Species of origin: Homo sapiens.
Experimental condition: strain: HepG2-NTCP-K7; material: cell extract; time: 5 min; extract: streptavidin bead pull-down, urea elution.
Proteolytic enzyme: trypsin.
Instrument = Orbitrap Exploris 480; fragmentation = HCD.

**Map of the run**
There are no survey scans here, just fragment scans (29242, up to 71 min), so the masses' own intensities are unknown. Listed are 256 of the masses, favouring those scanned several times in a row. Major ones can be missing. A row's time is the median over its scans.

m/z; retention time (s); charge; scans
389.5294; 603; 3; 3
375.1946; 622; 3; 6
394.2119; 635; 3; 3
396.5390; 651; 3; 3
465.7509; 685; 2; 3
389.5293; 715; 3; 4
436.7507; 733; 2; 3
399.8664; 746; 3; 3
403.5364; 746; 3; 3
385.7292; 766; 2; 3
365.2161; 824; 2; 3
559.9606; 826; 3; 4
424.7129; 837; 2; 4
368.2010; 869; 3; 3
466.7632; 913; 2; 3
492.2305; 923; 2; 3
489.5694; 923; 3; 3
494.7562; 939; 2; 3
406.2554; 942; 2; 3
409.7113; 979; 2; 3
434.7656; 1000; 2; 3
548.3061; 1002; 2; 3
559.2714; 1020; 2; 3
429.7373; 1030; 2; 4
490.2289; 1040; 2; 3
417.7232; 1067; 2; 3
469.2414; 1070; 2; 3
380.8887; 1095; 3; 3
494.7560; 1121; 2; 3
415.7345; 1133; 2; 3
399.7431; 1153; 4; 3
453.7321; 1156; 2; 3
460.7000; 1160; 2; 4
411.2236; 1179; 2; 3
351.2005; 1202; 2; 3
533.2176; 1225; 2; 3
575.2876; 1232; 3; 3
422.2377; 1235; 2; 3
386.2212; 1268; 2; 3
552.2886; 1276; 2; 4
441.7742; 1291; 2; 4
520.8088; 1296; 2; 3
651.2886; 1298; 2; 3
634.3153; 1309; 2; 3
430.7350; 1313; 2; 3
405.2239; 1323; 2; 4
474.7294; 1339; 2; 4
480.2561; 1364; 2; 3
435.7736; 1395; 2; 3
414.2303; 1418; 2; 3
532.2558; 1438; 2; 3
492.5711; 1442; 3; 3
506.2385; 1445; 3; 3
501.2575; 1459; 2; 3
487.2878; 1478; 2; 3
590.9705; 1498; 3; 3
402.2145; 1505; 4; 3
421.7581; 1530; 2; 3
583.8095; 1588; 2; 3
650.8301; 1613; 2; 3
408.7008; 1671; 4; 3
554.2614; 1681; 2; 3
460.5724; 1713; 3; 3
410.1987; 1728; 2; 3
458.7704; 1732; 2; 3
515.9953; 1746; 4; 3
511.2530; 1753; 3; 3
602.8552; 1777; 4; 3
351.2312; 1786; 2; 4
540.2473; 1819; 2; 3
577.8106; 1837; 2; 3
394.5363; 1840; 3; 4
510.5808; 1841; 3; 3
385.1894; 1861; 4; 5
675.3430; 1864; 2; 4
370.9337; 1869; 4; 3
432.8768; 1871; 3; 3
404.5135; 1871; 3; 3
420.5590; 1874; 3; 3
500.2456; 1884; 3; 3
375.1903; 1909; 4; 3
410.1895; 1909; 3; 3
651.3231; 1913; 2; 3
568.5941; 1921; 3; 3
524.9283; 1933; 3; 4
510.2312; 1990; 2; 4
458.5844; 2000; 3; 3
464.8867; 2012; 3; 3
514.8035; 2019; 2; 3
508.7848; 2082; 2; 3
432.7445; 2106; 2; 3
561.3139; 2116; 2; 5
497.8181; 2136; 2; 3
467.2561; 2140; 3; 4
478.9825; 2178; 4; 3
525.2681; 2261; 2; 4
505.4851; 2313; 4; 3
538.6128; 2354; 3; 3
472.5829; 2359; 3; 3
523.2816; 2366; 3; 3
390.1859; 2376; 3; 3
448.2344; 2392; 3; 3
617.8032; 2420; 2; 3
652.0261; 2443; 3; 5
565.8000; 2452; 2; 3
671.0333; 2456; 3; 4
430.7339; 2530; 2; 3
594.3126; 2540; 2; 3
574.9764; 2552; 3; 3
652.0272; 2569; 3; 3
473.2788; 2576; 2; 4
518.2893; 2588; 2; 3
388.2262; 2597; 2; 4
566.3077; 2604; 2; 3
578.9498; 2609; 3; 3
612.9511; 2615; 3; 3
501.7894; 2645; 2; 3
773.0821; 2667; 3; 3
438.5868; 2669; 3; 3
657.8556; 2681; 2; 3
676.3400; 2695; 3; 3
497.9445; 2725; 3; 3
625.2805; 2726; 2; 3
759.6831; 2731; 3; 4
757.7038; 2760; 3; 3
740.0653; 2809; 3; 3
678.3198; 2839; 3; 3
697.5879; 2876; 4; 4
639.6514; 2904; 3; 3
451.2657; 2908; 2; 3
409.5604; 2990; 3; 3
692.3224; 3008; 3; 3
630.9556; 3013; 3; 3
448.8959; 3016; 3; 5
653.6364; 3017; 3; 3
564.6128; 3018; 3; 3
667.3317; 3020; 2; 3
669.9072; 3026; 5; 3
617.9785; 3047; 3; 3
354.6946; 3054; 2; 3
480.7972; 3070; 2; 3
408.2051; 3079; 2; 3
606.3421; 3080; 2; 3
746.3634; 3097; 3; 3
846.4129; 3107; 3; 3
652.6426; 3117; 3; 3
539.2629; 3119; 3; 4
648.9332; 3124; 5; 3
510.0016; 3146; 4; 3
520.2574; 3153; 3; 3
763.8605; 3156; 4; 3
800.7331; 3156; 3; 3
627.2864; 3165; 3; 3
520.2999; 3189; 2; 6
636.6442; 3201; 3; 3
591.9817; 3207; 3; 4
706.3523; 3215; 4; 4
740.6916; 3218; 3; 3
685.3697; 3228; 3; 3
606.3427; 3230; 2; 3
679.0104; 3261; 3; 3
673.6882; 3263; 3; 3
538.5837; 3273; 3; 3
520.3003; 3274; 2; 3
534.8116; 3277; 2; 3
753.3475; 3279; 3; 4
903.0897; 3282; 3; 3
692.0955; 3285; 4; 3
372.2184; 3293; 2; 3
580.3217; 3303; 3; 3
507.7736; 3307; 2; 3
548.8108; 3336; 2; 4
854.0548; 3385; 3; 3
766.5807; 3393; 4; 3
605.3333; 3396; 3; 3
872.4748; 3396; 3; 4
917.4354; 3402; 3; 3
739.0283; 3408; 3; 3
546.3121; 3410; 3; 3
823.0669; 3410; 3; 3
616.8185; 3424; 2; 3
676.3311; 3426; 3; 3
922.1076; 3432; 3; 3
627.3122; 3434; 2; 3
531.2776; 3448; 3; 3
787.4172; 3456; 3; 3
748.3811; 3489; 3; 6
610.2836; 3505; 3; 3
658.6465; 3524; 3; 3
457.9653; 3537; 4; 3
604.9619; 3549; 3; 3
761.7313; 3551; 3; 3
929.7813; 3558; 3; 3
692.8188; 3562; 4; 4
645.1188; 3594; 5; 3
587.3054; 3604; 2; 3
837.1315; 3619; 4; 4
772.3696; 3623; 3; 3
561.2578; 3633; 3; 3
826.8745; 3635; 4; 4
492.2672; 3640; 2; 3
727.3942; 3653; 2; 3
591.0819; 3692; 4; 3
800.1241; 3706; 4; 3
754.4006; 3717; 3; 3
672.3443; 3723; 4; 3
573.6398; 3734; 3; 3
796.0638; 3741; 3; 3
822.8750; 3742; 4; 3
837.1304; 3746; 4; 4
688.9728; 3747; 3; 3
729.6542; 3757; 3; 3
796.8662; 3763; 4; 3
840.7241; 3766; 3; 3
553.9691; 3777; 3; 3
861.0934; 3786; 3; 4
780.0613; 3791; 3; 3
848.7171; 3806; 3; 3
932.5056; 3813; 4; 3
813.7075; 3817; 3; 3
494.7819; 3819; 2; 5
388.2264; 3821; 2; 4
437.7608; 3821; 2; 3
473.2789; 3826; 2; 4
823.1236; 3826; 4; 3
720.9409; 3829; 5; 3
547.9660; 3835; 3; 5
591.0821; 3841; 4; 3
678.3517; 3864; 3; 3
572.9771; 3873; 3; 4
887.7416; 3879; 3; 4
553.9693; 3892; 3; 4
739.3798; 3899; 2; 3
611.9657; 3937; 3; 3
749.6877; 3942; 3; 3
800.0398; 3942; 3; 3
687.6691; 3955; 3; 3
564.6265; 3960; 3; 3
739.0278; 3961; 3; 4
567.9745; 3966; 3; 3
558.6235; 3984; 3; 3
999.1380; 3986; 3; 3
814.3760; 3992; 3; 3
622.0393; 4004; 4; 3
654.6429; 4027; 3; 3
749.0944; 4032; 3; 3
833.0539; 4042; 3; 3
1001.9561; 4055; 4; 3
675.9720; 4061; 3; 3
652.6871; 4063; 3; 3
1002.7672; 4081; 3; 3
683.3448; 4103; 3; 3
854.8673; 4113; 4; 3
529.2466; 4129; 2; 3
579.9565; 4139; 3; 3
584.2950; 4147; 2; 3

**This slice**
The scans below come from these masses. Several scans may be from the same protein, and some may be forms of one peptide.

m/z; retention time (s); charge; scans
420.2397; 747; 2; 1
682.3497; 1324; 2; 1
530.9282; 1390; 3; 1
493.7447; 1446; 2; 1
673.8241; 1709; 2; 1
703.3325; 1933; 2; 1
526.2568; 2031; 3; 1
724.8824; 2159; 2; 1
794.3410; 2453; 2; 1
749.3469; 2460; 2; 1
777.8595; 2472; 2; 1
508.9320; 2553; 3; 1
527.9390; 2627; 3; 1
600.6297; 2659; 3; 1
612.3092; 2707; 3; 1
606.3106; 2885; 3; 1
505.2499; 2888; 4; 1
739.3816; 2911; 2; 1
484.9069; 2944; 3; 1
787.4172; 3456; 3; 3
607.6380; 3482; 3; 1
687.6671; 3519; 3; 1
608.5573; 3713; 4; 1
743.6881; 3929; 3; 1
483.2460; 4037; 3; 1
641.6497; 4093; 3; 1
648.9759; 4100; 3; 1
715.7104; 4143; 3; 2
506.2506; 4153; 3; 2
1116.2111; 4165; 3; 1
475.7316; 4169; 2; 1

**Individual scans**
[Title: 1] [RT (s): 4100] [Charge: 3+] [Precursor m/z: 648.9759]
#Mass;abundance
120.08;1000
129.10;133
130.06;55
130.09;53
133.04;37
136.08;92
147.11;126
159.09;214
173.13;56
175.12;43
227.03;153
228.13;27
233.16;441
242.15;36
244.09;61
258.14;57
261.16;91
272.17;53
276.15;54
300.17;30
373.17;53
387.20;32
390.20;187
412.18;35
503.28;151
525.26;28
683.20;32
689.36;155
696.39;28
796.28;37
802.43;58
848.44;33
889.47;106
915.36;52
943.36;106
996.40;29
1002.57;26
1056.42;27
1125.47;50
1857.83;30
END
Plausible peptides:
1. FLQDC[Carbamidomethyl]QELSLWINEK plus a sodium ion in place of a proton (+21.982 Da), site not determined, highly likely
From: Spectrin beta chain, non-erythrocytic 1 (SPTBN1, Q01082)
Peak annotations: 120.08 -> immonium F, 129.10 -> y(1)-H2O, 130.09 -> y(1)-NH3, 133.04 -> immonium C(cam), 147.11 -> y(1), 159.09 -> immonium W, 228.13 -> internal-IN, 233.16 -> a(2), 242.15 -> internal-LQ, 244.09 -> internal-NE, 258.14 -> y(2)-H2O, 261.16 -> b(2), 272.17 -> internal-LW-CO, 276.15 -> y(2), 300.17 -> internal-LW, 373.17 -> y(3)-NH3, 390.20 -> y(3), 503.28 -> y(4), 689.36 -> y(5), 802.43 -> y(6), 889.47 -> y(7), 915.36 -> a(7), 943.36 -> b(7), 1002.57 -> y(8), 1056.42 -> b(8), 1125.47 -> b(9)-H2O

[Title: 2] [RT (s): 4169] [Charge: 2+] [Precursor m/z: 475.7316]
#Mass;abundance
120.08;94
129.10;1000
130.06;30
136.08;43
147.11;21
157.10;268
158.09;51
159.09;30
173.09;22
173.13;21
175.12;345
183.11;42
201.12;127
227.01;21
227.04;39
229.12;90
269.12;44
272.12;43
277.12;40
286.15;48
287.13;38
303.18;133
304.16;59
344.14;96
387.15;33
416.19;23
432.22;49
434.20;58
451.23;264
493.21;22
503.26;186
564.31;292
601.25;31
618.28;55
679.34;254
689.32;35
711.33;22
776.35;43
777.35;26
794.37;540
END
Plausible peptides:
1. [Carbamyl]-IDDIFER, highly likely
From: Spectrin beta chain, non-erythrocytic 1 (SPTBN1, Q01082)
Peak annotations: 120.08 -> immonium F, 129.10 -> a(1), 157.10 -> b(1), 158.09 -> y(1)-NH3, 175.12 -> y(1), 201.12 -> internal-DI-CO, 229.12 -> internal-DI, 272.12 -> b(2), 277.12 -> internal-FE, 286.15 -> y(2)-H2O, 287.13 -> y(2)-NH3, 304.16 -> y(2), 344.14 -> internal-DDI, 387.15 -> b(3), 434.20 -> y(3)-NH3, 451.23 -> y(3), 564.31 -> y(4), 679.34 -> y(5), 794.37 -> y(6)

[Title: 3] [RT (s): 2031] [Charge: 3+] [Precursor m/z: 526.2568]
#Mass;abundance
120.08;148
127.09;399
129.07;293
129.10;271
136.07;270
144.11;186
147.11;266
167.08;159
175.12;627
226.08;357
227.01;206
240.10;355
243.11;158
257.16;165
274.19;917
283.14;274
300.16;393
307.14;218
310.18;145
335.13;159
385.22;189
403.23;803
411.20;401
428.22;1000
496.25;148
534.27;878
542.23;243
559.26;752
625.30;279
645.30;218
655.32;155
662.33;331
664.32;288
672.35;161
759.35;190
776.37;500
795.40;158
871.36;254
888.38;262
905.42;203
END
Plausible peptides:
1. [Carbamyl]-KQQMLENQMEVR, more likely than not
2. K[Carbamyl]QQMLENQMEVR, less likely
From: Spectrin beta chain, non-erythrocytic 1 (SPTBN1, Q01082)
Peak annotations (first sequence): 144.11 -> a(1), 175.12 -> y(1), 243.11 -> internal-NQ, 257.16 -> y(2)-NH3, 274.19 -> y(2), 283.14 -> b(2)-NH3, 300.16 -> b(2), 385.22 -> y(3)-H2O, 403.23 -> y(3), 411.20 -> b(3)-NH3, 428.22 -> b(3), 534.27 -> y(4), 542.23 -> b(4)-NH3, 559.26 -> b(4), 645.30 -> y(5)-NH3, 655.32 -> b(5)-NH3, 662.33 -> y(5), 672.35 -> b(5), 759.35 -> y(6)-NH3, 776.37 -> y(6), 888.38 -> y(7)-NH3, 905.42 -> y(7)

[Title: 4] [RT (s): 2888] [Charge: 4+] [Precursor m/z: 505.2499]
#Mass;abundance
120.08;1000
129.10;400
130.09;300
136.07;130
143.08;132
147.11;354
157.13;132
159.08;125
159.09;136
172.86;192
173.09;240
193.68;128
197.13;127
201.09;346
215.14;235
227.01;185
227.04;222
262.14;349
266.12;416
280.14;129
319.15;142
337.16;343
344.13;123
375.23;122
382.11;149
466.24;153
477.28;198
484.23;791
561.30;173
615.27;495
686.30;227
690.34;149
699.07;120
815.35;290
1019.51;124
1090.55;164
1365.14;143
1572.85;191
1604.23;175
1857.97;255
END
Plausible peptides:
1. HQAFMAELASNKEWLDK, almost certain
From: Spectrin beta chain, non-erythrocytic 1 (SPTBN1, Q01082)
Peak annotations: 120.08 -> immonium F, 129.10 -> y(1)-H2O, 130.09 -> y(1)-NH3, 147.11 -> y(1), 159.08 -> internal-AS, 159.09 -> immonium W, 173.09 -> internal-AE-CO, 201.09 -> internal-AE, 262.14 -> y(2), 266.12 -> b(2), 319.15 -> b(3)-H2O, 337.16 -> b(3), 375.23 -> y(3), 484.23 -> b(4), 561.30 -> y(4), 615.27 -> b(5), 686.30 -> b(6), 690.34 -> y(5), 815.35 -> b(7), 1019.51 -> y(8), 1090.55 -> y(9)

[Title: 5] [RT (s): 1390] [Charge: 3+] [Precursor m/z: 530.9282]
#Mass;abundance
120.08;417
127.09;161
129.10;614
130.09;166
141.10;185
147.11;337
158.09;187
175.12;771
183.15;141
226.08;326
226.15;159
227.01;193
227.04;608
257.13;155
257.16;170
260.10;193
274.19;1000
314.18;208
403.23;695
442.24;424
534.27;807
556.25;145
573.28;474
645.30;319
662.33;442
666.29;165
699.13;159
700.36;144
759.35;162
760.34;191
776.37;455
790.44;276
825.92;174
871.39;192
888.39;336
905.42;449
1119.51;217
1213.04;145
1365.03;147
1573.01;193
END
Plausible peptides:
1. [Carbamidomethyl]-KQQMLENQMEVR, more likely than not
From: Spectrin beta chain, non-erythrocytic 1 (SPTBN1, Q01082), if the peptide is right
Peak annotations: 158.09 -> y(1)-NH3, 175.12 -> y(1), 257.16 -> y(2)-NH3, 260.10 -> internal-QM, 274.19 -> y(2), 314.18 -> b(2), 403.23 -> y(3), 442.24 -> b(3), 534.27 -> y(4), 556.25 -> b(4)-NH3, 573.28 -> b(4), 645.30 -> y(5)-NH3, 662.33 -> y(5), 759.35 -> y(6)-NH3, 776.37 -> y(6), 888.39 -> y(7)-NH3, 905.42 -> y(7)

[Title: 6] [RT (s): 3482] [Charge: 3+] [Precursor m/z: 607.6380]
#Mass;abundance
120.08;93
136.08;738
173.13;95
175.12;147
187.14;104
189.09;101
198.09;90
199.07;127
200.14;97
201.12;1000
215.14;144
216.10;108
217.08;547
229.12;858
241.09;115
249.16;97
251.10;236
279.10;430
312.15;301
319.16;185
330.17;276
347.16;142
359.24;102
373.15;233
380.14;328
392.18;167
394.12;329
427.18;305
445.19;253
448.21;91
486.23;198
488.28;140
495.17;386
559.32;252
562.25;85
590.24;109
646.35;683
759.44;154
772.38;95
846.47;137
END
Plausible peptides:
1. [Carbamyl]-SQNIVTDSSSLSAEAIR, about even
From: Spectrin beta chain, non-erythrocytic 1 (SPTBN1, Q01082), if the peptide is right
Peak annotations: 175.12 -> y(1), 241.09 -> b(2)-H2O, 359.24 -> y(3), 373.15 -> b(3), 486.23 -> b(4), 488.28 -> y(4), 559.32 -> y(5), 646.35 -> y(6), 759.44 -> y(7), 846.47 -> y(8)

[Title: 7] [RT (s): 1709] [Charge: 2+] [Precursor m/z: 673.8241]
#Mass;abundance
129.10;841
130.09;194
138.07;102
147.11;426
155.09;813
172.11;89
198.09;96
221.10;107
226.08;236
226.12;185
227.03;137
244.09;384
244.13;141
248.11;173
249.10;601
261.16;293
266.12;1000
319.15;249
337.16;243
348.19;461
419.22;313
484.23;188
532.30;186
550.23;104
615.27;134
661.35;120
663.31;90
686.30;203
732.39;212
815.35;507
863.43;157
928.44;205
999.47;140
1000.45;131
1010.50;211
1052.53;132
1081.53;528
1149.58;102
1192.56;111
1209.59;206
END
Relative to scan 4, this peptide measures about 671.34 Da lighter. Recurring here: scan 4's b(2), b(3), b(4), b(5), b(6), b(7) and y(1). Shifted by that mass: scan 4's y(9) to 419.22 (y(4) here).
Plausible peptides:
1. HQAFMAELASNK, highly likely
From: Spectrin beta chain, non-erythrocytic 1 (SPTBN1, Q01082)
Peak annotations: 129.10 -> y(1)-H2O, 130.09 -> y(1)-NH3, 147.11 -> y(1), 244.13 -> y(2)-NH3, 248.11 -> b(2)-H2O, 249.10 -> b(2)-NH3, 261.16 -> y(2), 266.12 -> b(2), 319.15 -> b(3)-H2O, 337.16 -> b(3), 348.19 -> y(3), 419.22 -> y(4), 484.23 -> b(4), 532.30 -> y(5), 615.27 -> b(5), 661.35 -> y(6), 686.30 -> b(6), 732.39 -> y(7), 815.35 -> b(7), 863.43 -> y(8), 928.44 -> b(8), 999.47 -> b(9), 1010.50 -> y(9), 1081.53 -> y(10), 1192.56 -> y(11)-NH3, 1209.59 -> y(11)

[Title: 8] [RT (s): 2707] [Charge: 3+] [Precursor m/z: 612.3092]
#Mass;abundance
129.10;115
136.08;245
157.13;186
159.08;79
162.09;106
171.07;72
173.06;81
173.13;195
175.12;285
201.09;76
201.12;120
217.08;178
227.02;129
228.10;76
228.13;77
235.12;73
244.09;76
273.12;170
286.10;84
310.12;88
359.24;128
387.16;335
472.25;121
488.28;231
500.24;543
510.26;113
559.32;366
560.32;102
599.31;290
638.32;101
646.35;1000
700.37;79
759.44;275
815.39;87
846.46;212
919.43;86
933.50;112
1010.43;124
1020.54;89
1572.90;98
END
Plausible peptides:
1. [Carbamidomethyl]-SQNIVTDSSSLSAEAIR, more likely than not
From: Spectrin beta chain, non-erythrocytic 1 (SPTBN1, Q01082), if the peptide is right
Peak annotations: 159.08 -> internal-SA, 173.13 -> internal-VT-CO, 175.12 -> y(1), 201.09 -> internal-AE, 201.12 -> internal-VT, 217.08 -> internal-TD, 228.13 -> internal-NI, 273.12 -> b(2), 359.24 -> y(3), 387.16 -> b(3), 472.25 -> a(4), 488.28 -> y(4), 500.24 -> b(4), 559.32 -> y(5), 599.31 -> b(5), 646.35 -> y(6), 700.37 -> b(6), 759.44 -> y(7), 815.39 -> b(7), 846.46 -> y(8), 933.50 -> y(9), 1020.54 -> y(10)

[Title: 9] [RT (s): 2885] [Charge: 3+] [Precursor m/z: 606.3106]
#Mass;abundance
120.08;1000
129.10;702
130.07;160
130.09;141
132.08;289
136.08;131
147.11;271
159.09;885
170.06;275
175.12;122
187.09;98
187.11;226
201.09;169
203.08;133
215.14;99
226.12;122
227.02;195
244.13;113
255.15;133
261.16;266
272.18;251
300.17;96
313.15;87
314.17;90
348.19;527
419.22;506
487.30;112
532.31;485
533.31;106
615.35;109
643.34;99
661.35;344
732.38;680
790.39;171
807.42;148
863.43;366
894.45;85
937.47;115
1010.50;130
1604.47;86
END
Relative to scan 7, the neutral mass is about 470.28 Da heavier. Recurring here: scan 7's y(2), y(3), y(4), y(5), y(6), y(7), y(8) and y(9). Shifted by that mass: scan 7's b(3) to 807.42 (b(6) here).
Plausible peptides:
1. WLK[Carbamyl]HQAFMAELASNK, highly likely
From: Spectrin beta chain, non-erythrocytic 1 (SPTBN1, Q01082)
Peak annotations: 120.08 -> immonium F, 129.10 -> y(1)-H2O, 130.09 -> y(1)-NH3, 147.11 -> y(1), 159.09 -> immonium W, 201.09 -> internal-AE, 203.08 -> internal-MA, 244.13 -> y(2)-NH3, 261.16 -> y(2), 272.18 -> a(2), 300.17 -> b(2), 314.17 -> internal-AEL, 348.19 -> y(3), 419.22 -> y(4), 532.31 -> y(5), 643.34 -> y(6)-H2O, 661.35 -> y(6), 732.38 -> y(7), 790.39 -> b(6)-NH3, 807.42 -> b(6), 863.43 -> y(8), 937.47 -> b(7)-NH3, 1010.50 -> y(9)

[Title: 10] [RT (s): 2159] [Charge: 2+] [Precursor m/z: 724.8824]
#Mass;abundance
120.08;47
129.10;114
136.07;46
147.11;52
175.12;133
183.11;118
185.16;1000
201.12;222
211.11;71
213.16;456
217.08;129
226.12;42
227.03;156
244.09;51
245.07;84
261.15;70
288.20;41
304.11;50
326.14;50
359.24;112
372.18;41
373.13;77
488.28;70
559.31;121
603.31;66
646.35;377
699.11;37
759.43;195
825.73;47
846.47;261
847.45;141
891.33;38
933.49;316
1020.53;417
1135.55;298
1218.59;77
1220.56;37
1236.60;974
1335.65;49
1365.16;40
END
Plausible peptides:
1. IVTDSSSLSAEAIR, almost certain
From: Spectrin beta chain, non-erythrocytic 1 (SPTBN1, Q01082)
Peak annotations: 175.12 -> y(1), 183.11 -> internal-VT-H2O, 185.16 -> a(2), 201.12 -> internal-VT, 213.16 -> b(2), 217.08 -> internal-TD, 288.20 -> y(2), 304.11 -> internal-TDS, 359.24 -> y(3), 488.28 -> y(4), 559.31 -> y(5), 646.35 -> y(6), 759.43 -> y(7), 846.47 -> y(8), 933.49 -> y(9), 1020.53 -> y(10), 1135.55 -> y(11), 1218.59 -> y(12)-H2O, 1236.60 -> y(12), 1335.65 -> y(13)

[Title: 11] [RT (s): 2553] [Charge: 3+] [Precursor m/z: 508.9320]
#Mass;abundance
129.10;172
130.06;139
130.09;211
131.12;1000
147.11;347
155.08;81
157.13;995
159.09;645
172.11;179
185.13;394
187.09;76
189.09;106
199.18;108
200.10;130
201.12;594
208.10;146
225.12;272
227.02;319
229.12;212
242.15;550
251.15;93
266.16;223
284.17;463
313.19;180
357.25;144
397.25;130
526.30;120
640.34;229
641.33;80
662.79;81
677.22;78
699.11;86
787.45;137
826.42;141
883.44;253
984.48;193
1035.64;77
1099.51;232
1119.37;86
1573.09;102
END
Plausible peptides:
1. LQALDTGWNELHK, almost certain
From: Spectrin beta chain, non-erythrocytic 1 (SPTBN1, Q01082)
Peak annotations: 129.10 -> y(1)-H2O, 130.09 -> y(1)-NH3, 147.11 -> y(1), 157.13 -> internal-AL-CO, 159.09 -> immonium W, 172.11 -> internal-QA-CO, 185.13 -> internal-AL, 200.10 -> internal-QA, 201.12 -> internal-LD-CO, 225.12 -> b(2)-NH3, 229.12 -> internal-LD, 242.15 -> b(2), 251.15 -> internal-LH, 266.16 -> y(2)-H2O, 284.17 -> y(2), 313.19 -> b(3), 397.25 -> y(3), 526.30 -> y(4), 640.34 -> y(5), 826.42 -> y(6), 883.44 -> y(7), 984.48 -> y(8), 1099.51 -> y(9)

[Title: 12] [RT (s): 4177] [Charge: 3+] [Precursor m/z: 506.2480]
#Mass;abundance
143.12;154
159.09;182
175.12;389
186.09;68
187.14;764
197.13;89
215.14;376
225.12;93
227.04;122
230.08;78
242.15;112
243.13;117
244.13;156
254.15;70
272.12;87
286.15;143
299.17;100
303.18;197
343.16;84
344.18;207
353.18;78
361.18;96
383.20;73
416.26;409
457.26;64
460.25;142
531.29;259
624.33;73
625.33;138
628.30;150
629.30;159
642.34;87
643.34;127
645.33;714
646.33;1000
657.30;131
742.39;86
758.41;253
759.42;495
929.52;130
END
Plausible peptides:
1. [Carbamidomethyl]-DVEDEILWVGER, more likely than not
From: Spectrin beta chain, non-erythrocytic 1 (SPTBN1, Q01082), if the peptide is right
Peak annotations: 159.09 -> immonium W, 175.12 -> y(1), 244.13 -> a(2), 272.12 -> b(2), 286.15 -> y(2)-H2O, 361.18 -> y(3), 460.25 -> y(4), 629.30 -> y(5)-NH3, 646.33 -> y(5), 742.39 -> y(6)-NH3, 759.42 -> y(6)

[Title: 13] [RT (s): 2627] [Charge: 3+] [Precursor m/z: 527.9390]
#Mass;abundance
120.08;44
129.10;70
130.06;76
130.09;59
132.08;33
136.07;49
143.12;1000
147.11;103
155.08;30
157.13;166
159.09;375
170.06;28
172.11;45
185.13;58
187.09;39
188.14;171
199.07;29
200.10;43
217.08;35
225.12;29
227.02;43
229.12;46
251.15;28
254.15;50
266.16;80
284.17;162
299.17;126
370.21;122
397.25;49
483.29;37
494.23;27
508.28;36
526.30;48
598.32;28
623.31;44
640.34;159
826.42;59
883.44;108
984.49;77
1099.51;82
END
Relative to scan 11, the neutral mass is about 57.02 Da heavier. The peaks in common include scan 11's y(2), y(3), y(4), y(5), y(6), y(7), y(8) and y(9). Moved by the same mass: that scan's b(2) to 299.17, b(3) to 370.21.
Plausible peptides:
1. [Carbamidomethyl]-LQALDTGWNELHK, more likely than not
From: Spectrin beta chain, non-erythrocytic 1 (SPTBN1, Q01082), if the peptide is right
Peak annotations: 129.10 -> y(1)-H2O, 130.09 -> y(1)-NH3, 143.12 -> a(1), 147.11 -> y(1), 157.13 -> internal-AL-CO, 159.09 -> immonium W, 172.11 -> internal-QA-CO, 185.13 -> internal-AL, 199.07 -> internal-DT-H2O, 200.10 -> internal-QA, 217.08 -> internal-DT, 229.12 -> internal-LD, 251.15 -> internal-LH, 266.16 -> y(2)-H2O, 284.17 -> y(2), 299.17 -> b(2), 370.21 -> b(3), 397.25 -> y(3), 483.29 -> b(4), 494.23 -> internal-NELH, 508.28 -> y(4)-H2O, 526.30 -> y(4), 598.32 -> b(5), 623.31 -> y(5)-NH3, 640.34 -> y(5), 826.42 -> y(6), 883.44 -> y(7), 984.49 -> y(8), 1099.51 -> y(9)

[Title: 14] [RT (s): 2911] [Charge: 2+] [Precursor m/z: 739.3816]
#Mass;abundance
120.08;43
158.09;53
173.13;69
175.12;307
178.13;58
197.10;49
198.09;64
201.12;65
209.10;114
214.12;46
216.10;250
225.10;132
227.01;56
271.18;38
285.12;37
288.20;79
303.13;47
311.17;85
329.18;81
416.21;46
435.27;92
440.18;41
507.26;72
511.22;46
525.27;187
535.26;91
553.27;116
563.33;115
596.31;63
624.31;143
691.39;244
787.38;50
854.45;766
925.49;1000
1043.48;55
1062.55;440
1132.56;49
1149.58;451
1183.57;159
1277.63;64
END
Plausible peptides:
1. LSQSHAYQQFLR, almost certain
From: Spectrin beta chain, non-erythrocytic 1 (SPTBN1, Q01082)
Peak annotations: 120.08 -> immonium F, 158.09 -> y(1)-NH3, 173.13 -> a(2), 175.12 -> y(1), 197.10 -> internal-SH-CO, 198.09 -> internal-SQ-H2O, 201.12 -> b(2), 209.10 -> internal-HA, 216.10 -> internal-SQ, 225.10 -> internal-SH, 271.18 -> y(2)-NH3, 285.12 -> internal-SQS-H2O, 288.20 -> y(2), 303.13 -> internal-SQS, 311.17 -> b(3)-H2O, 329.18 -> b(3), 416.21 -> b(4), 435.27 -> y(3), 440.18 -> internal-SQSH, 525.27 -> a(5), 535.26 -> b(5)-H2O, 553.27 -> b(5), 563.33 -> y(4), 596.31 -> a(6), 624.31 -> b(6), 691.39 -> y(5), 787.38 -> b(7), 854.45 -> y(6), 925.49 -> y(7), 1043.48 -> b(9), 1062.55 -> y(8), 1149.58 -> y(9), 1277.63 -> y(10)

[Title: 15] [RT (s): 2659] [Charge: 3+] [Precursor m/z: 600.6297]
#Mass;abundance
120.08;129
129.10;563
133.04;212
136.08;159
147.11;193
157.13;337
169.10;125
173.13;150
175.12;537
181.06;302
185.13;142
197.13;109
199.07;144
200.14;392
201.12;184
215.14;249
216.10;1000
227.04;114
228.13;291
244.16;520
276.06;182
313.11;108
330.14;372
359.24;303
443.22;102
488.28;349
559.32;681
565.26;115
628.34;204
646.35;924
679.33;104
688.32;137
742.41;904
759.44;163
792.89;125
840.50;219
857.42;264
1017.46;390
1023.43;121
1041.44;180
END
Relative to scan 10, this peptide measures about 351.12 Da heavier. The peaks in common include that scan's y(1), y(3), y(4), y(5), y(6) and y(7).
Plausible peptides:
1. SQNIVTDSSSLSAEAIR + a sodium ion in place of a proton (+21.982 Da) (site open), highly likely
From: Spectrin beta chain, non-erythrocytic 1 (SPTBN1, Q01082)
Peak annotations: 157.13 -> internal-AI-CO, 173.13 -> internal-VT-CO, 175.12 -> y(1), 185.13 -> internal-AI, 199.07 -> b(2)-NH3, 200.14 -> internal-NI-CO, 201.12 -> internal-VT, 216.10 -> b(2), 228.13 -> internal-NI, 313.11 -> b(3)-NH3, 330.14 -> b(3), 359.24 -> y(3), 443.22 -> b(4), 488.28 -> y(4), 559.32 -> y(5), 628.34 -> y(6)-H2O, 646.35 -> y(6), 679.33 -> y(13)++, 742.41 -> y(7)-NH3, 759.44 -> y(7), 792.89 -> y(15)++, 1023.43 -> b(10)-H2O, 1041.44 -> b(10)

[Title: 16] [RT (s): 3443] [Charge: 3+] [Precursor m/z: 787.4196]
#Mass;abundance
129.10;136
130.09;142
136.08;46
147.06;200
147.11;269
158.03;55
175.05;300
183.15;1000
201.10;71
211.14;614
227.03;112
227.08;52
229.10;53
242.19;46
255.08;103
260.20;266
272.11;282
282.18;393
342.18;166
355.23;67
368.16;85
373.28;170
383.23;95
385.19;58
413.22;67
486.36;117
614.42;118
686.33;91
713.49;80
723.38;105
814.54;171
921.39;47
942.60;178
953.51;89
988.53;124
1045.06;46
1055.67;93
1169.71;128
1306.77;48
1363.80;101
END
Plausible peptides:
1. [Carbamyl]-MPLATSTDHGHNLQTVQLLIK, highly likely
From: Spectrin beta chain, non-erythrocytic 1 (SPTBN1, Q01082)
Peak annotations: 129.10 -> y(1)-H2O, 130.09 -> y(1)-NH3, 147.06 -> a(1), 147.11 -> y(1), 175.05 -> b(1), 183.15 -> internal-PL-CO, 211.14 -> internal-PL, 242.19 -> y(2)-H2O, 260.20 -> y(2), 272.11 -> b(2), 282.18 -> internal-PLA, 355.23 -> internal-QLL, 373.28 -> y(3), 383.23 -> internal-PLAT, 385.19 -> b(3), 486.36 -> y(4), 614.42 -> y(5), 713.49 -> y(6), 814.54 -> y(7), 942.60 -> y(8), 988.53 -> y(18)++, 1045.06 -> y(19)++, 1055.67 -> y(9), 1169.71 -> y(10), 1306.77 -> y(11), 1363.80 -> y(12)

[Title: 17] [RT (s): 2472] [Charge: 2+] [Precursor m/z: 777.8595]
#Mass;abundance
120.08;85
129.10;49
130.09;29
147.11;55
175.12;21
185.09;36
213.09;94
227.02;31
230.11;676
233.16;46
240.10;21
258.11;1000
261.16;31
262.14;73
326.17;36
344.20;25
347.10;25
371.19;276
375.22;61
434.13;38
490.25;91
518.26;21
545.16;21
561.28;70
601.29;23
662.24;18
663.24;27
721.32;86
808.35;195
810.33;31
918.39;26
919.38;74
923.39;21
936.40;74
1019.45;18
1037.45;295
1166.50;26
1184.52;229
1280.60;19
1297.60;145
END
Plausible peptides:
1. [Carbamidomethyl]-AELFTQSC[Carbamidomethyl]ADLDK, more likely than not
2. AE[Carbamidomethyl]LFTQSC[Carbamidomethyl]ADLDK, less likely
From: Spectrin beta chain, non-erythrocytic 1 (SPTBN1, Q01082), if the peptide is right
Peak annotations (first sequence): 120.08 -> immonium F, 129.10 -> y(1)-H2O, 130.09 -> y(1)-NH3, 147.11 -> y(1), 230.11 -> a(2), 233.16 -> internal-LF-CO, 240.10 -> b(2)-H2O, 258.11 -> b(2), 261.16 -> internal-LF, 262.14 -> y(2), 347.10 -> internal-C[Carbamidomethyl]AD, 371.19 -> b(3), 375.22 -> y(3), 434.13 -> internal-SC[Carbamidomethyl]AD, 490.25 -> y(4), 518.26 -> b(4), 561.28 -> y(5), 601.29 -> b(5)-H2O, 721.32 -> y(6), 808.35 -> y(7), 918.39 -> y(8)-H2O, 919.38 -> y(8)-NH3, 936.40 -> y(8), 1019.45 -> y(9)-H2O, 1037.45 -> y(9), 1166.50 -> y(10)-H2O, 1184.52 -> y(10), 1297.60 -> y(11)

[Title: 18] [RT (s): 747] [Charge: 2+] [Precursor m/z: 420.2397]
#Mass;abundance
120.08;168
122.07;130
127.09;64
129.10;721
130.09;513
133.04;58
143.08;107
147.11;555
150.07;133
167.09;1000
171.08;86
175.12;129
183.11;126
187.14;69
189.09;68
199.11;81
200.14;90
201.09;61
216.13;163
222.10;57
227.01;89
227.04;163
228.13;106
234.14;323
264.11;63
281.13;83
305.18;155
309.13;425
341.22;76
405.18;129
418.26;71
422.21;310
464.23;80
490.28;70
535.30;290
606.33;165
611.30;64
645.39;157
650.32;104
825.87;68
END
Plausible peptides:
1. [Carbamidomethyl]-HNLLASK, more likely than not
2. H[Carbamidomethyl]NLLASK, less likely
From: Spectrin beta chain, non-erythrocytic 1 (SPTBN1, Q01082)
Peak annotations (first sequence): 129.10 -> y(1)-H2O, 130.09 -> y(1)-NH3, 147.11 -> y(1), 167.09 -> a(1), 200.14 -> internal-NL-CO, 216.13 -> y(2)-H2O, 228.13 -> internal-NL, 234.14 -> y(2), 281.13 -> a(2), 305.18 -> y(3), 309.13 -> b(2), 341.22 -> internal-NLL, 405.18 -> b(3)-NH3, 418.26 -> y(4), 422.21 -> b(3), 535.30 -> b(4), 606.33 -> b(5), 645.39 -> y(6)

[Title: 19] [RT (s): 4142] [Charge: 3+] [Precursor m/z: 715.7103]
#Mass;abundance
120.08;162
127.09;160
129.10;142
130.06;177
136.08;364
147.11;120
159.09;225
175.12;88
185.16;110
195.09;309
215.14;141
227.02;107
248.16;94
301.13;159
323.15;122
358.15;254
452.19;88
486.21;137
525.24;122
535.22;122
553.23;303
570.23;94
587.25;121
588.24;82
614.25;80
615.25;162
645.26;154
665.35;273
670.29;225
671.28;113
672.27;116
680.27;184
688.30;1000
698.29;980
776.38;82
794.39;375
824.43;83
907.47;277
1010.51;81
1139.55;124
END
Plausible peptides:
1. LTGLHK[Carbamyl]MWEVLESTTQTK, less likely
From: Spectrin beta chain, non-erythrocytic 1 (SPTBN1, Q01082), if the peptide is right
Peak annotations: 129.10 -> y(1)-H2O, 147.11 -> y(1), 159.09 -> immonium W, 215.14 -> b(2), 248.16 -> y(2), 665.35 -> y(6), 776.38 -> y(7)-H2O, 794.39 -> y(7), 824.43 -> b(7), 907.47 -> y(8), 1010.51 -> b(8), 1139.55 -> b(9)

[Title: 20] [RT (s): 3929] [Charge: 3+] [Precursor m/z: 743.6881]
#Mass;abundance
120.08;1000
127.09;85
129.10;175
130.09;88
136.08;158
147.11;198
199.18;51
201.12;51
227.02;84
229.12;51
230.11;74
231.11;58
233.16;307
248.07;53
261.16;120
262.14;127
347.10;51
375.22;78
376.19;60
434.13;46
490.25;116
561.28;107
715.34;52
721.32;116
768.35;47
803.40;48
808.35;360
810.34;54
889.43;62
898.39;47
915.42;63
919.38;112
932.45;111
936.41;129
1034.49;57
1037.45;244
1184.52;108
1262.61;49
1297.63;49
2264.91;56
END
Plausible peptides:
1. LFDANK[Carbamyl]AELFTQSC[Carbamidomethyl]ADLDK, highly likely
From: Spectrin beta chain, non-erythrocytic 1 (SPTBN1, Q01082)
Peak annotations: 120.08 -> immonium F, 129.10 -> y(1)-H2O, 130.09 -> y(1)-NH3, 147.11 -> y(1), 201.12 -> internal-DL-CO, 229.12 -> internal-DL, 230.11 -> internal-TQ, 233.16 -> a(2), 248.07 -> internal-SC[Carbamidomethyl], 261.16 -> b(2), 262.14 -> y(2), 347.10 -> internal-C[Carbamidomethyl]AD, 375.22 -> y(3), 376.19 -> b(3), 434.13 -> internal-SC[Carbamidomethyl]AD, 490.25 -> y(4), 561.28 -> y(5), 715.34 -> b(6)-NH3, 721.32 -> y(6), 803.40 -> b(7), 808.35 -> y(7), 915.42 -> b(8)-NH3, 919.38 -> y(8)-NH3, 932.45 -> b(8), 936.41 -> y(8), 1037.45 -> y(9), 1184.52 -> y(10), 1297.63 -> y(11)

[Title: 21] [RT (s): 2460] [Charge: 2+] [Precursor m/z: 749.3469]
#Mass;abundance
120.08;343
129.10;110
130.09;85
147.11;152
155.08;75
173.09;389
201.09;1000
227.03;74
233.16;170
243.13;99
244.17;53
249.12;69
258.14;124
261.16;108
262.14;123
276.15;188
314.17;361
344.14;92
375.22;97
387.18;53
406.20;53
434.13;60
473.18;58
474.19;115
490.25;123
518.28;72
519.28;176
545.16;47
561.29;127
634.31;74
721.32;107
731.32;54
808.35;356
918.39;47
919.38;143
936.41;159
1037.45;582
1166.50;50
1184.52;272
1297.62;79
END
Compared with scan 20, the neutral mass is about 731.36 Da lighter. Shared peaks include scan 20's y(3), y(4), y(5), y(6), y(7), y(8), y(9) and y(10). Shifted by that mass: scan 20's b(8) to 201.09 (b(2) here).
Plausible peptides:
1. AELFTQSC[Carbamidomethyl]ADLDK, almost certain
From: Spectrin beta chain, non-erythrocytic 1 (SPTBN1, Q01082)
Peak annotations: 120.08 -> immonium F, 129.10 -> y(1)-H2O, 130.09 -> y(1)-NH3, 147.11 -> y(1), 173.09 -> a(2), 201.09 -> b(2), 233.16 -> internal-LF-CO, 243.13 -> internal-EL, 249.12 -> internal-FT, 261.16 -> internal-LF, 262.14 -> y(2), 314.17 -> b(3), 344.14 -> internal-DLD, 375.22 -> y(3), 434.13 -> internal-SC[Carbamidomethyl]AD, 490.25 -> y(4), 561.29 -> y(5), 721.32 -> y(6), 808.35 -> y(7), 918.39 -> y(8)-H2O, 936.41 -> y(8), 1037.45 -> y(9), 1166.50 -> y(10)-H2O, 1184.52 -> y(10)

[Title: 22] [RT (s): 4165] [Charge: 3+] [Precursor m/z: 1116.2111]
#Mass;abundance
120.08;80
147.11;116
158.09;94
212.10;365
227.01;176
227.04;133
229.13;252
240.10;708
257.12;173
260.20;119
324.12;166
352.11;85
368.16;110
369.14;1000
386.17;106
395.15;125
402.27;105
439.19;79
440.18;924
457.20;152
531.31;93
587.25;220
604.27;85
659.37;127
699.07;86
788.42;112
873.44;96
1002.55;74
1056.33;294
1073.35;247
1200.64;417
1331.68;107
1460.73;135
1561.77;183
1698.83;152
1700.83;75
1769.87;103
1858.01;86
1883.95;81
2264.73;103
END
Plausible peptides: none found

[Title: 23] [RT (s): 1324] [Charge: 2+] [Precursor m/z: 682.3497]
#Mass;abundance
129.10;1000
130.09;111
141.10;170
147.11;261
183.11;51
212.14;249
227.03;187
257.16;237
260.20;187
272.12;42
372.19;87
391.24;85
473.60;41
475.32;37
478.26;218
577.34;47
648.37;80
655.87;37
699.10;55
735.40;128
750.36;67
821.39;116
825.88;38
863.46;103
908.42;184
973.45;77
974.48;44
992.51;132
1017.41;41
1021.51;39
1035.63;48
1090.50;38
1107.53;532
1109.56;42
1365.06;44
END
Plausible peptides:
1. [Carbamidomethyl]-AKDEQSAVSMLK, about even
2. AK[Carbamidomethyl]DEQSAVSMLK, less likely
From: Spectrin beta chain, non-erythrocytic 1 (SPTBN1, Q01082), if the peptide is right
Peak annotations (first sequence): 129.10 -> y(1)-H2O, 130.09 -> y(1)-NH3, 147.11 -> y(1), 257.16 -> b(2), 260.20 -> y(2), 372.19 -> b(3), 391.24 -> y(3), 478.26 -> y(4), 577.34 -> y(5), 648.37 -> y(6), 735.40 -> y(7), 863.46 -> y(8), 973.45 -> b(9), 992.51 -> y(9), 1090.50 -> y(10)-NH3, 1107.53 -> y(10)

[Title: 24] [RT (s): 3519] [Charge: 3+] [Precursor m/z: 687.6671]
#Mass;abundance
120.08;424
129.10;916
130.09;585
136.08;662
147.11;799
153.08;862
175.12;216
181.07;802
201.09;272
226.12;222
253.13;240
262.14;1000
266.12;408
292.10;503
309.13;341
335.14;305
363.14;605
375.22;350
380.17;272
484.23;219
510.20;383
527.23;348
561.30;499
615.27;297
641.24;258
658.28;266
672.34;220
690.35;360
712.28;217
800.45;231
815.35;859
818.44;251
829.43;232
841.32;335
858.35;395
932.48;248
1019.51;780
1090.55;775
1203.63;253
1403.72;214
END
Against scan 4, this peptide measures about 43.01 Da heavier. The peaks in common include scan 4's y(1), y(2), y(3), y(4), y(5), y(8) and y(9). Moved by the same mass: scan 4's b(2) to 309.13, b(3) to 380.17, b(4) to 527.23, b(5) to 658.28, b(7) to 858.35.
Plausible peptides:
1. [Carbamyl]-HQAFMAELASNKEWLDK, highly likely
From: Spectrin beta chain, non-erythrocytic 1 (SPTBN1, Q01082)
Peak annotations: 120.08 -> immonium F, 129.10 -> y(1)-H2O, 130.09 -> y(1)-NH3, 147.11 -> y(1), 153.08 -> a(1), 181.07 -> b(1), 201.09 -> internal-AE, 262.14 -> y(2), 292.10 -> b(2)-NH3, 309.13 -> b(2), 363.14 -> b(3)-NH3, 375.22 -> y(3), 380.17 -> b(3), 510.20 -> b(4)-NH3, 527.23 -> b(4), 561.30 -> y(4), 641.24 -> b(5)-NH3, 658.28 -> b(5), 672.34 -> y(5)-H2O, 690.35 -> y(5), 712.28 -> b(6)-NH3, 818.44 -> y(6), 841.32 -> b(7)-NH3, 858.35 -> b(7), 932.48 -> y(7), 1019.51 -> y(8), 1090.55 -> y(9), 1203.63 -> y(10), 1403.72 -> y(12)

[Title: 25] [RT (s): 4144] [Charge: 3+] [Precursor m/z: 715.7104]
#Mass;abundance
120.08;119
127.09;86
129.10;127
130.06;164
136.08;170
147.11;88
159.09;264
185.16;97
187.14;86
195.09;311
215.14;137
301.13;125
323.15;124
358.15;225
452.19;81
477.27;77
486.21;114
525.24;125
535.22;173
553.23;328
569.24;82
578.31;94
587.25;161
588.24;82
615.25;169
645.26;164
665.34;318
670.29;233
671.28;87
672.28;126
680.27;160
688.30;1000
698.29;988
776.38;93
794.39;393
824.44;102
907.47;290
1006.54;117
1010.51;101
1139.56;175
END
Plausible peptides:
1. LTGLHK[Carbamyl]MWEVLESTTQTK, highly likely
From: Spectrin beta chain, non-erythrocytic 1 (SPTBN1, Q01082)
Peak annotations: 129.10 -> y(1)-H2O, 147.11 -> y(1), 159.09 -> immonium W, 187.14 -> a(2), 215.14 -> b(2), 477.27 -> y(4), 578.31 -> y(5), 665.34 -> y(6), 776.38 -> y(7)-H2O, 794.39 -> y(7), 824.44 -> b(7), 907.47 -> y(8), 1006.54 -> y(9), 1010.51 -> b(8), 1139.56 -> b(9)

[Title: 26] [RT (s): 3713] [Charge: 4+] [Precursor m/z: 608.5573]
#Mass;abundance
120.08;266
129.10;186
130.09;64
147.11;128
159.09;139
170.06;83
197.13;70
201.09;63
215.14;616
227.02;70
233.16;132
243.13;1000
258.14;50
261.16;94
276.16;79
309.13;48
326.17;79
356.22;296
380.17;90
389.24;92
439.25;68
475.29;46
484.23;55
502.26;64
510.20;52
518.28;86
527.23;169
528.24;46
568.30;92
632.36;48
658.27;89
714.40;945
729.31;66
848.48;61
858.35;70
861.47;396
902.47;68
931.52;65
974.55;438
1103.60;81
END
Against scan 24, this peptide measures about 370.22 Da heavier. The peaks in common include that scan's b(2), b(3), b(4), b(5), b(7) and y(1). Shifted by that mass: scan 24's y(2) to 632.36 (y(5) here), y(4) to 931.52 (y(7) here).
Plausible peptides:
1. [Carbamyl]-HQAFMAELASNKEWLDKIEK, highly likely
From: Spectrin beta chain, non-erythrocytic 1 (SPTBN1, Q01082)
Peak annotations: 120.08 -> immonium F, 129.10 -> y(1)-H2O, 130.09 -> y(1)-NH3, 147.11 -> y(1), 159.09 -> immonium W, 258.14 -> y(2)-H2O, 276.16 -> y(2), 309.13 -> b(2), 380.17 -> b(3), 389.24 -> y(3), 510.20 -> b(4)-NH3, 527.23 -> b(4), 568.30 -> y(14)+++, 632.36 -> y(5), 658.27 -> b(5), 729.31 -> b(6), 858.35 -> b(7), 931.52 -> y(7)

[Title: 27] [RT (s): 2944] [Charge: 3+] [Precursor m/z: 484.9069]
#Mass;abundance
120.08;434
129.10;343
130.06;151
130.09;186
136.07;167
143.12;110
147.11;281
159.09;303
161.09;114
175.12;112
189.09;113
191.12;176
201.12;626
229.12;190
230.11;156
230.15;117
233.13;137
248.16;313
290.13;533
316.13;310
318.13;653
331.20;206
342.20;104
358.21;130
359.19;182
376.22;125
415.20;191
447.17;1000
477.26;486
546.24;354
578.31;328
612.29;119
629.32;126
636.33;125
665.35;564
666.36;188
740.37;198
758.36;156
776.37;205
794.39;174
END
Compared with scan 25, the neutral mass is about 692.41 Da lighter. Shared peaks include scan 25's y(1), y(4), y(5), y(6) and y(7).
Plausible peptides:
1. MWEVLESTTQTK, almost certain
From: Spectrin beta chain, non-erythrocytic 1 (SPTBN1, Q01082)
Peak annotations: 129.10 -> y(1)-H2O, 130.09 -> y(1)-NH3, 147.11 -> y(1), 159.09 -> immonium W, 161.09 -> internal-ST-CO, 189.09 -> internal-ST, 201.12 -> internal-EV-CO, 229.12 -> internal-EV, 230.11 -> internal-TQ, 230.15 -> y(2)-H2O, 248.16 -> y(2), 290.13 -> a(2), 316.13 -> internal-WE, 318.13 -> b(2), 342.20 -> internal-EVL, 358.21 -> y(3)-H2O, 359.19 -> y(3)-NH3, 376.22 -> y(3), 415.20 -> internal-WEV, 447.17 -> b(3), 477.26 -> y(4), 546.24 -> b(4), 578.31 -> y(5), 665.35 -> y(6), 776.37 -> y(7)-H2O, 794.39 -> y(7)

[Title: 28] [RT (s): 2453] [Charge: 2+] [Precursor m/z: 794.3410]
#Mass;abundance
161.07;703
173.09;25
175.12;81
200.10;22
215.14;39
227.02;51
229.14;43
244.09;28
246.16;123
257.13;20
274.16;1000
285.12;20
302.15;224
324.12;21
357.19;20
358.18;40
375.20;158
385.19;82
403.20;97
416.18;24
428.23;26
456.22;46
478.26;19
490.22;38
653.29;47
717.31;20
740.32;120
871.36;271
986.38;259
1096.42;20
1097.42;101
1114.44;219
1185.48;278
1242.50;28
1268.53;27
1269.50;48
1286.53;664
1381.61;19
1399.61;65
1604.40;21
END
Plausible peptides:
1. [Carbamidomethyl]-MLTAQDMSYDEAR, more likely than not
2. M[Carbamidomethyl]LTAQDMSYDEAR, less likely
From: Spectrin beta chain, non-erythrocytic 1 (SPTBN1, Q01082)
Peak annotations (first sequence): 161.07 -> a(1), 173.09 -> internal-TA, 175.12 -> y(1), 200.10 -> internal-AQ, 215.14 -> internal-LT, 244.09 -> internal-QD, 246.16 -> y(2), 274.16 -> a(2), 302.15 -> b(2), 357.19 -> y(3)-H2O, 375.20 -> y(3), 385.19 -> b(3)-H2O, 403.20 -> b(3), 416.18 -> internal-TAQD, 456.22 -> b(4)-H2O, 490.22 -> y(4), 653.29 -> y(5), 717.31 -> b(6), 740.32 -> y(6), 871.36 -> y(7), 986.38 -> y(8), 1096.42 -> y(9)-H2O, 1097.42 -> y(9)-NH3, 1114.44 -> y(9), 1185.48 -> y(10), 1269.50 -> y(11)-NH3, 1286.53 -> y(11), 1381.61 -> y(12)-H2O, 1399.61 -> y(12)

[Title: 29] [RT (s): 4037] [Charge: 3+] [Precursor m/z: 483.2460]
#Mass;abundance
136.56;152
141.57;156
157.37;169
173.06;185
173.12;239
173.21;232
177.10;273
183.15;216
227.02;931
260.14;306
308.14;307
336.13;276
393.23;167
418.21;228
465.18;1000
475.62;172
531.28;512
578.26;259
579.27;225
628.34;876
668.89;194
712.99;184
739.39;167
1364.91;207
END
Plausible peptides:
1. [Carbamidomethyl]-FMELLEPLNER, more likely than not
From: Spectrin beta chain, non-erythrocytic 1 (SPTBN1, Q01082), if the peptide is right
Peak annotations: 177.10 -> a(1), 308.14 -> a(2), 336.13 -> b(2), 418.21 -> y(3), 465.18 -> b(3), 531.28 -> y(4), 578.26 -> b(4), 628.34 -> y(5)

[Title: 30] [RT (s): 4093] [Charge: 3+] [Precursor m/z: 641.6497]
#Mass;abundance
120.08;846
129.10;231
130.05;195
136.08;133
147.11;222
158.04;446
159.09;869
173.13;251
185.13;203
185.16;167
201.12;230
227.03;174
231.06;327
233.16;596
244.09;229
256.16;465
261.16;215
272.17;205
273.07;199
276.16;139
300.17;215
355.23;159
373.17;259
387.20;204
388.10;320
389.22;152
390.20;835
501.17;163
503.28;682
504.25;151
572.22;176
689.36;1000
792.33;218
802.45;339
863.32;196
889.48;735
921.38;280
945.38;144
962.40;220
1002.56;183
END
Against scan 1, the neutral mass is about 21.98 Da lighter. Recurring here: scan 1's y(1), y(2), y(3), y(4), y(5), y(6), y(7) and y(8). Shifted by that mass: that scan's b(7) to 921.38.
Plausible peptides:
1. FLQDC[Carbamidomethyl]QELSLWINEK, almost certain
From: Spectrin beta chain, non-erythrocytic 1 (SPTBN1, Q01082)
Peak annotations: 120.08 -> immonium F, 129.10 -> y(1)-H2O, 147.11 -> y(1), 159.09 -> immonium W, 173.13 -> internal-LS-CO, 201.12 -> internal-LS, 233.16 -> a(2), 244.09 -> internal-QD, 261.16 -> b(2), 272.17 -> internal-LW-CO, 276.16 -> y(2), 300.17 -> internal-LW, 373.17 -> y(3)-NH3, 387.20 -> internal-SLW, 389.22 -> b(3), 390.20 -> y(3), 503.28 -> y(4), 689.36 -> y(5), 792.33 -> b(6), 802.45 -> y(6), 889.48 -> y(7), 921.38 -> b(7), 1002.56 -> y(8)

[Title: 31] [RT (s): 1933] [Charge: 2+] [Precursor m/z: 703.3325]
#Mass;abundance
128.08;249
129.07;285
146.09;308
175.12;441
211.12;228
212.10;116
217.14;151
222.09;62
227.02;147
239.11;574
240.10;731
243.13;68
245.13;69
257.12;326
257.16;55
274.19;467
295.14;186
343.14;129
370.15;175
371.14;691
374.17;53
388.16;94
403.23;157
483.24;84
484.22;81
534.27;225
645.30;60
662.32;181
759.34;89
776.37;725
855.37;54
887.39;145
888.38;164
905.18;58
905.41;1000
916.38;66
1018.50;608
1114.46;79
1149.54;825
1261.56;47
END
Plausible peptides:
1. QQMLENQMEVR, almost certain
From: Spectrin beta chain, non-erythrocytic 1 (SPTBN1, Q01082)
Peak annotations: 175.12 -> y(1), 217.14 -> internal-ML-CO, 239.11 -> b(2)-H2O, 240.10 -> b(2)-NH3, 243.13 -> internal-LE, 245.13 -> internal-ML, 257.12 -> b(2), 257.16 -> y(2)-NH3, 274.19 -> y(2), 370.15 -> b(3)-H2O, 371.14 -> b(3)-NH3, 374.17 -> internal-MLE, 388.16 -> b(3), 403.23 -> y(3), 483.24 -> b(4)-H2O, 484.22 -> b(4)-NH3, 534.27 -> y(4), 645.30 -> y(5)-NH3, 662.32 -> y(5), 759.34 -> y(6)-NH3, 776.37 -> y(6), 855.37 -> b(7)-NH3, 887.39 -> y(7)-H2O, 888.38 -> y(7)-NH3, 905.41 -> y(7), 1018.50 -> y(8), 1114.46 -> b(9)-H2O, 1149.54 -> y(9)

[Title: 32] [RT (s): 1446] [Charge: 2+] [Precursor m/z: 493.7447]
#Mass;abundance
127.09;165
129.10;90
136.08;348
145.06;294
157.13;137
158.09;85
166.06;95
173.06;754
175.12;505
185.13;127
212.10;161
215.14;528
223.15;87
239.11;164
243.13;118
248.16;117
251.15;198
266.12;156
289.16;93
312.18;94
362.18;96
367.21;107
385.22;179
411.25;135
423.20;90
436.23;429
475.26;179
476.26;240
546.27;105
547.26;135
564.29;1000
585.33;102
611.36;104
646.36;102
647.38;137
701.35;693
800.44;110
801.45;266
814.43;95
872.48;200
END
Plausible peptides:
1. [Carbamyl]-EIHQFNR, highly likely
From: Spectrin beta chain, non-erythrocytic 1 (SPTBN1, Q01082)
Peak annotations: 145.06 -> a(1), 158.09 -> y(1)-NH3, 173.06 -> b(1), 175.12 -> y(1), 223.15 -> internal-IH-CO, 251.15 -> internal-IH, 266.12 -> internal-HQ, 289.16 -> y(2), 423.20 -> b(3), 436.23 -> y(3), 546.27 -> y(4)-H2O, 547.26 -> y(4)-NH3, 564.29 -> y(4), 701.35 -> y(5), 814.43 -> y(6)

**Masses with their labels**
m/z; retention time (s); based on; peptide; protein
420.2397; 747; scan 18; [Carbamidomethyl]-HNLLASK (site uncertain); SPTBN1
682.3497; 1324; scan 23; [Carbamidomethyl]-AKDEQSAVSMLK (uncertain); SPTBN1, if the peptide is right
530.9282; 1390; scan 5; [Carbamidomethyl]-KQQMLENQMEVR (uncertain); SPTBN1, if the peptide is right
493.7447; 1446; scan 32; [Carbamyl]-EIHQFNR; SPTBN1
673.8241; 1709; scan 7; HQAFMAELASNK; SPTBN1
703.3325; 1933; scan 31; QQMLENQMEVR; SPTBN1
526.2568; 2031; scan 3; [Carbamyl]-KQQMLENQMEVR (site uncertain); SPTBN1
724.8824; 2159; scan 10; IVTDSSSLSAEAIR; SPTBN1
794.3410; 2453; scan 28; [Carbamidomethyl]-MLTAQDMSYDEAR (site uncertain); SPTBN1
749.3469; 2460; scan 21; AELFTQSC[Carbamidomethyl]ADLDK; SPTBN1
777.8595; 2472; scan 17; [Carbamidomethyl]-AELFTQSC[Carbamidomethyl]ADLDK (uncertain); SPTBN1, if the peptide is right
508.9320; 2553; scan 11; LQALDTGWNELHK; SPTBN1
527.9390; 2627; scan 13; [Carbamidomethyl]-LQALDTGWNELHK (uncertain); SPTBN1, if the peptide is right
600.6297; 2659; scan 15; SQNIVTDSSSLSAEAIR and a sodium ion in place of a proton (+21.982 Da), position not fixed by the fragments; SPTBN1
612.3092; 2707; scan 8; [Carbamidomethyl]-SQNIVTDSSSLSAEAIR (uncertain); SPTBN1, if the peptide is right
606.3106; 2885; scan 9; WLK[Carbamyl]HQAFMAELASNK; SPTBN1
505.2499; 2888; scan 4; HQAFMAELASNKEWLDK; SPTBN1
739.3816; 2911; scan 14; LSQSHAYQQFLR; SPTBN1
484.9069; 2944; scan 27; MWEVLESTTQTK; SPTBN1
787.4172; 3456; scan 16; [Carbamyl]-MPLATSTDHGHNLQTVQLLIK; SPTBN1
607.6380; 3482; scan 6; [Carbamyl]-SQNIVTDSSSLSAEAIR (only a guess); SPTBN1, if the peptide is right
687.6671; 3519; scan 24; [Carbamyl]-HQAFMAELASNKEWLDK; SPTBN1
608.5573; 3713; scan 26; [Carbamyl]-HQAFMAELASNKEWLDKIEK; SPTBN1
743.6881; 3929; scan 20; LFDANK[Carbamyl]AELFTQSC[Carbamidomethyl]ADLDK; SPTBN1
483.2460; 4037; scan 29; [Carbamidomethyl]-FMELLEPLNER (uncertain); SPTBN1, if the peptide is right
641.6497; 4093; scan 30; FLQDC[Carbamidomethyl]QELSLWINEK; SPTBN1
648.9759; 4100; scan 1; FLQDC[Carbamidomethyl]QELSLWINEK plus a sodium ion in place of a proton (+21.982 Da), site not determined; SPTBN1
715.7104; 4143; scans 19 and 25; LTGLHK[Carbamyl]MWEVLESTTQTK; SPTBN1
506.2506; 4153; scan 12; [Carbamidomethyl]-DVEDEILWVGER (uncertain); SPTBN1, if the peptide is right
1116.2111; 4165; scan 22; not assigned; -
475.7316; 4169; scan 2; [Carbamyl]-IDDIFER; SPTBN1

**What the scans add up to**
- Scans 1, 2, 3, 4, 7, 9, 10, 11, 14, 15, 16, 18, 20, 21, 24, 25, 26, 27, 28, 30, 31 and 32: 20 peptides of Spectrin beta chain, non-erythrocytic 1 (SPTBN1, Q01082). These scans cover residues 1144-1156, 1165-1176, 1280-1307, 1313-1335, 1355-1372, 1376-1394, 1421-1432, 1479-1492, 1505-1525 and 1541-1564 of its 2364 residues. Scans 5, 6, 8, 12, 13, 17, 19, 23 and 29 may belong here too.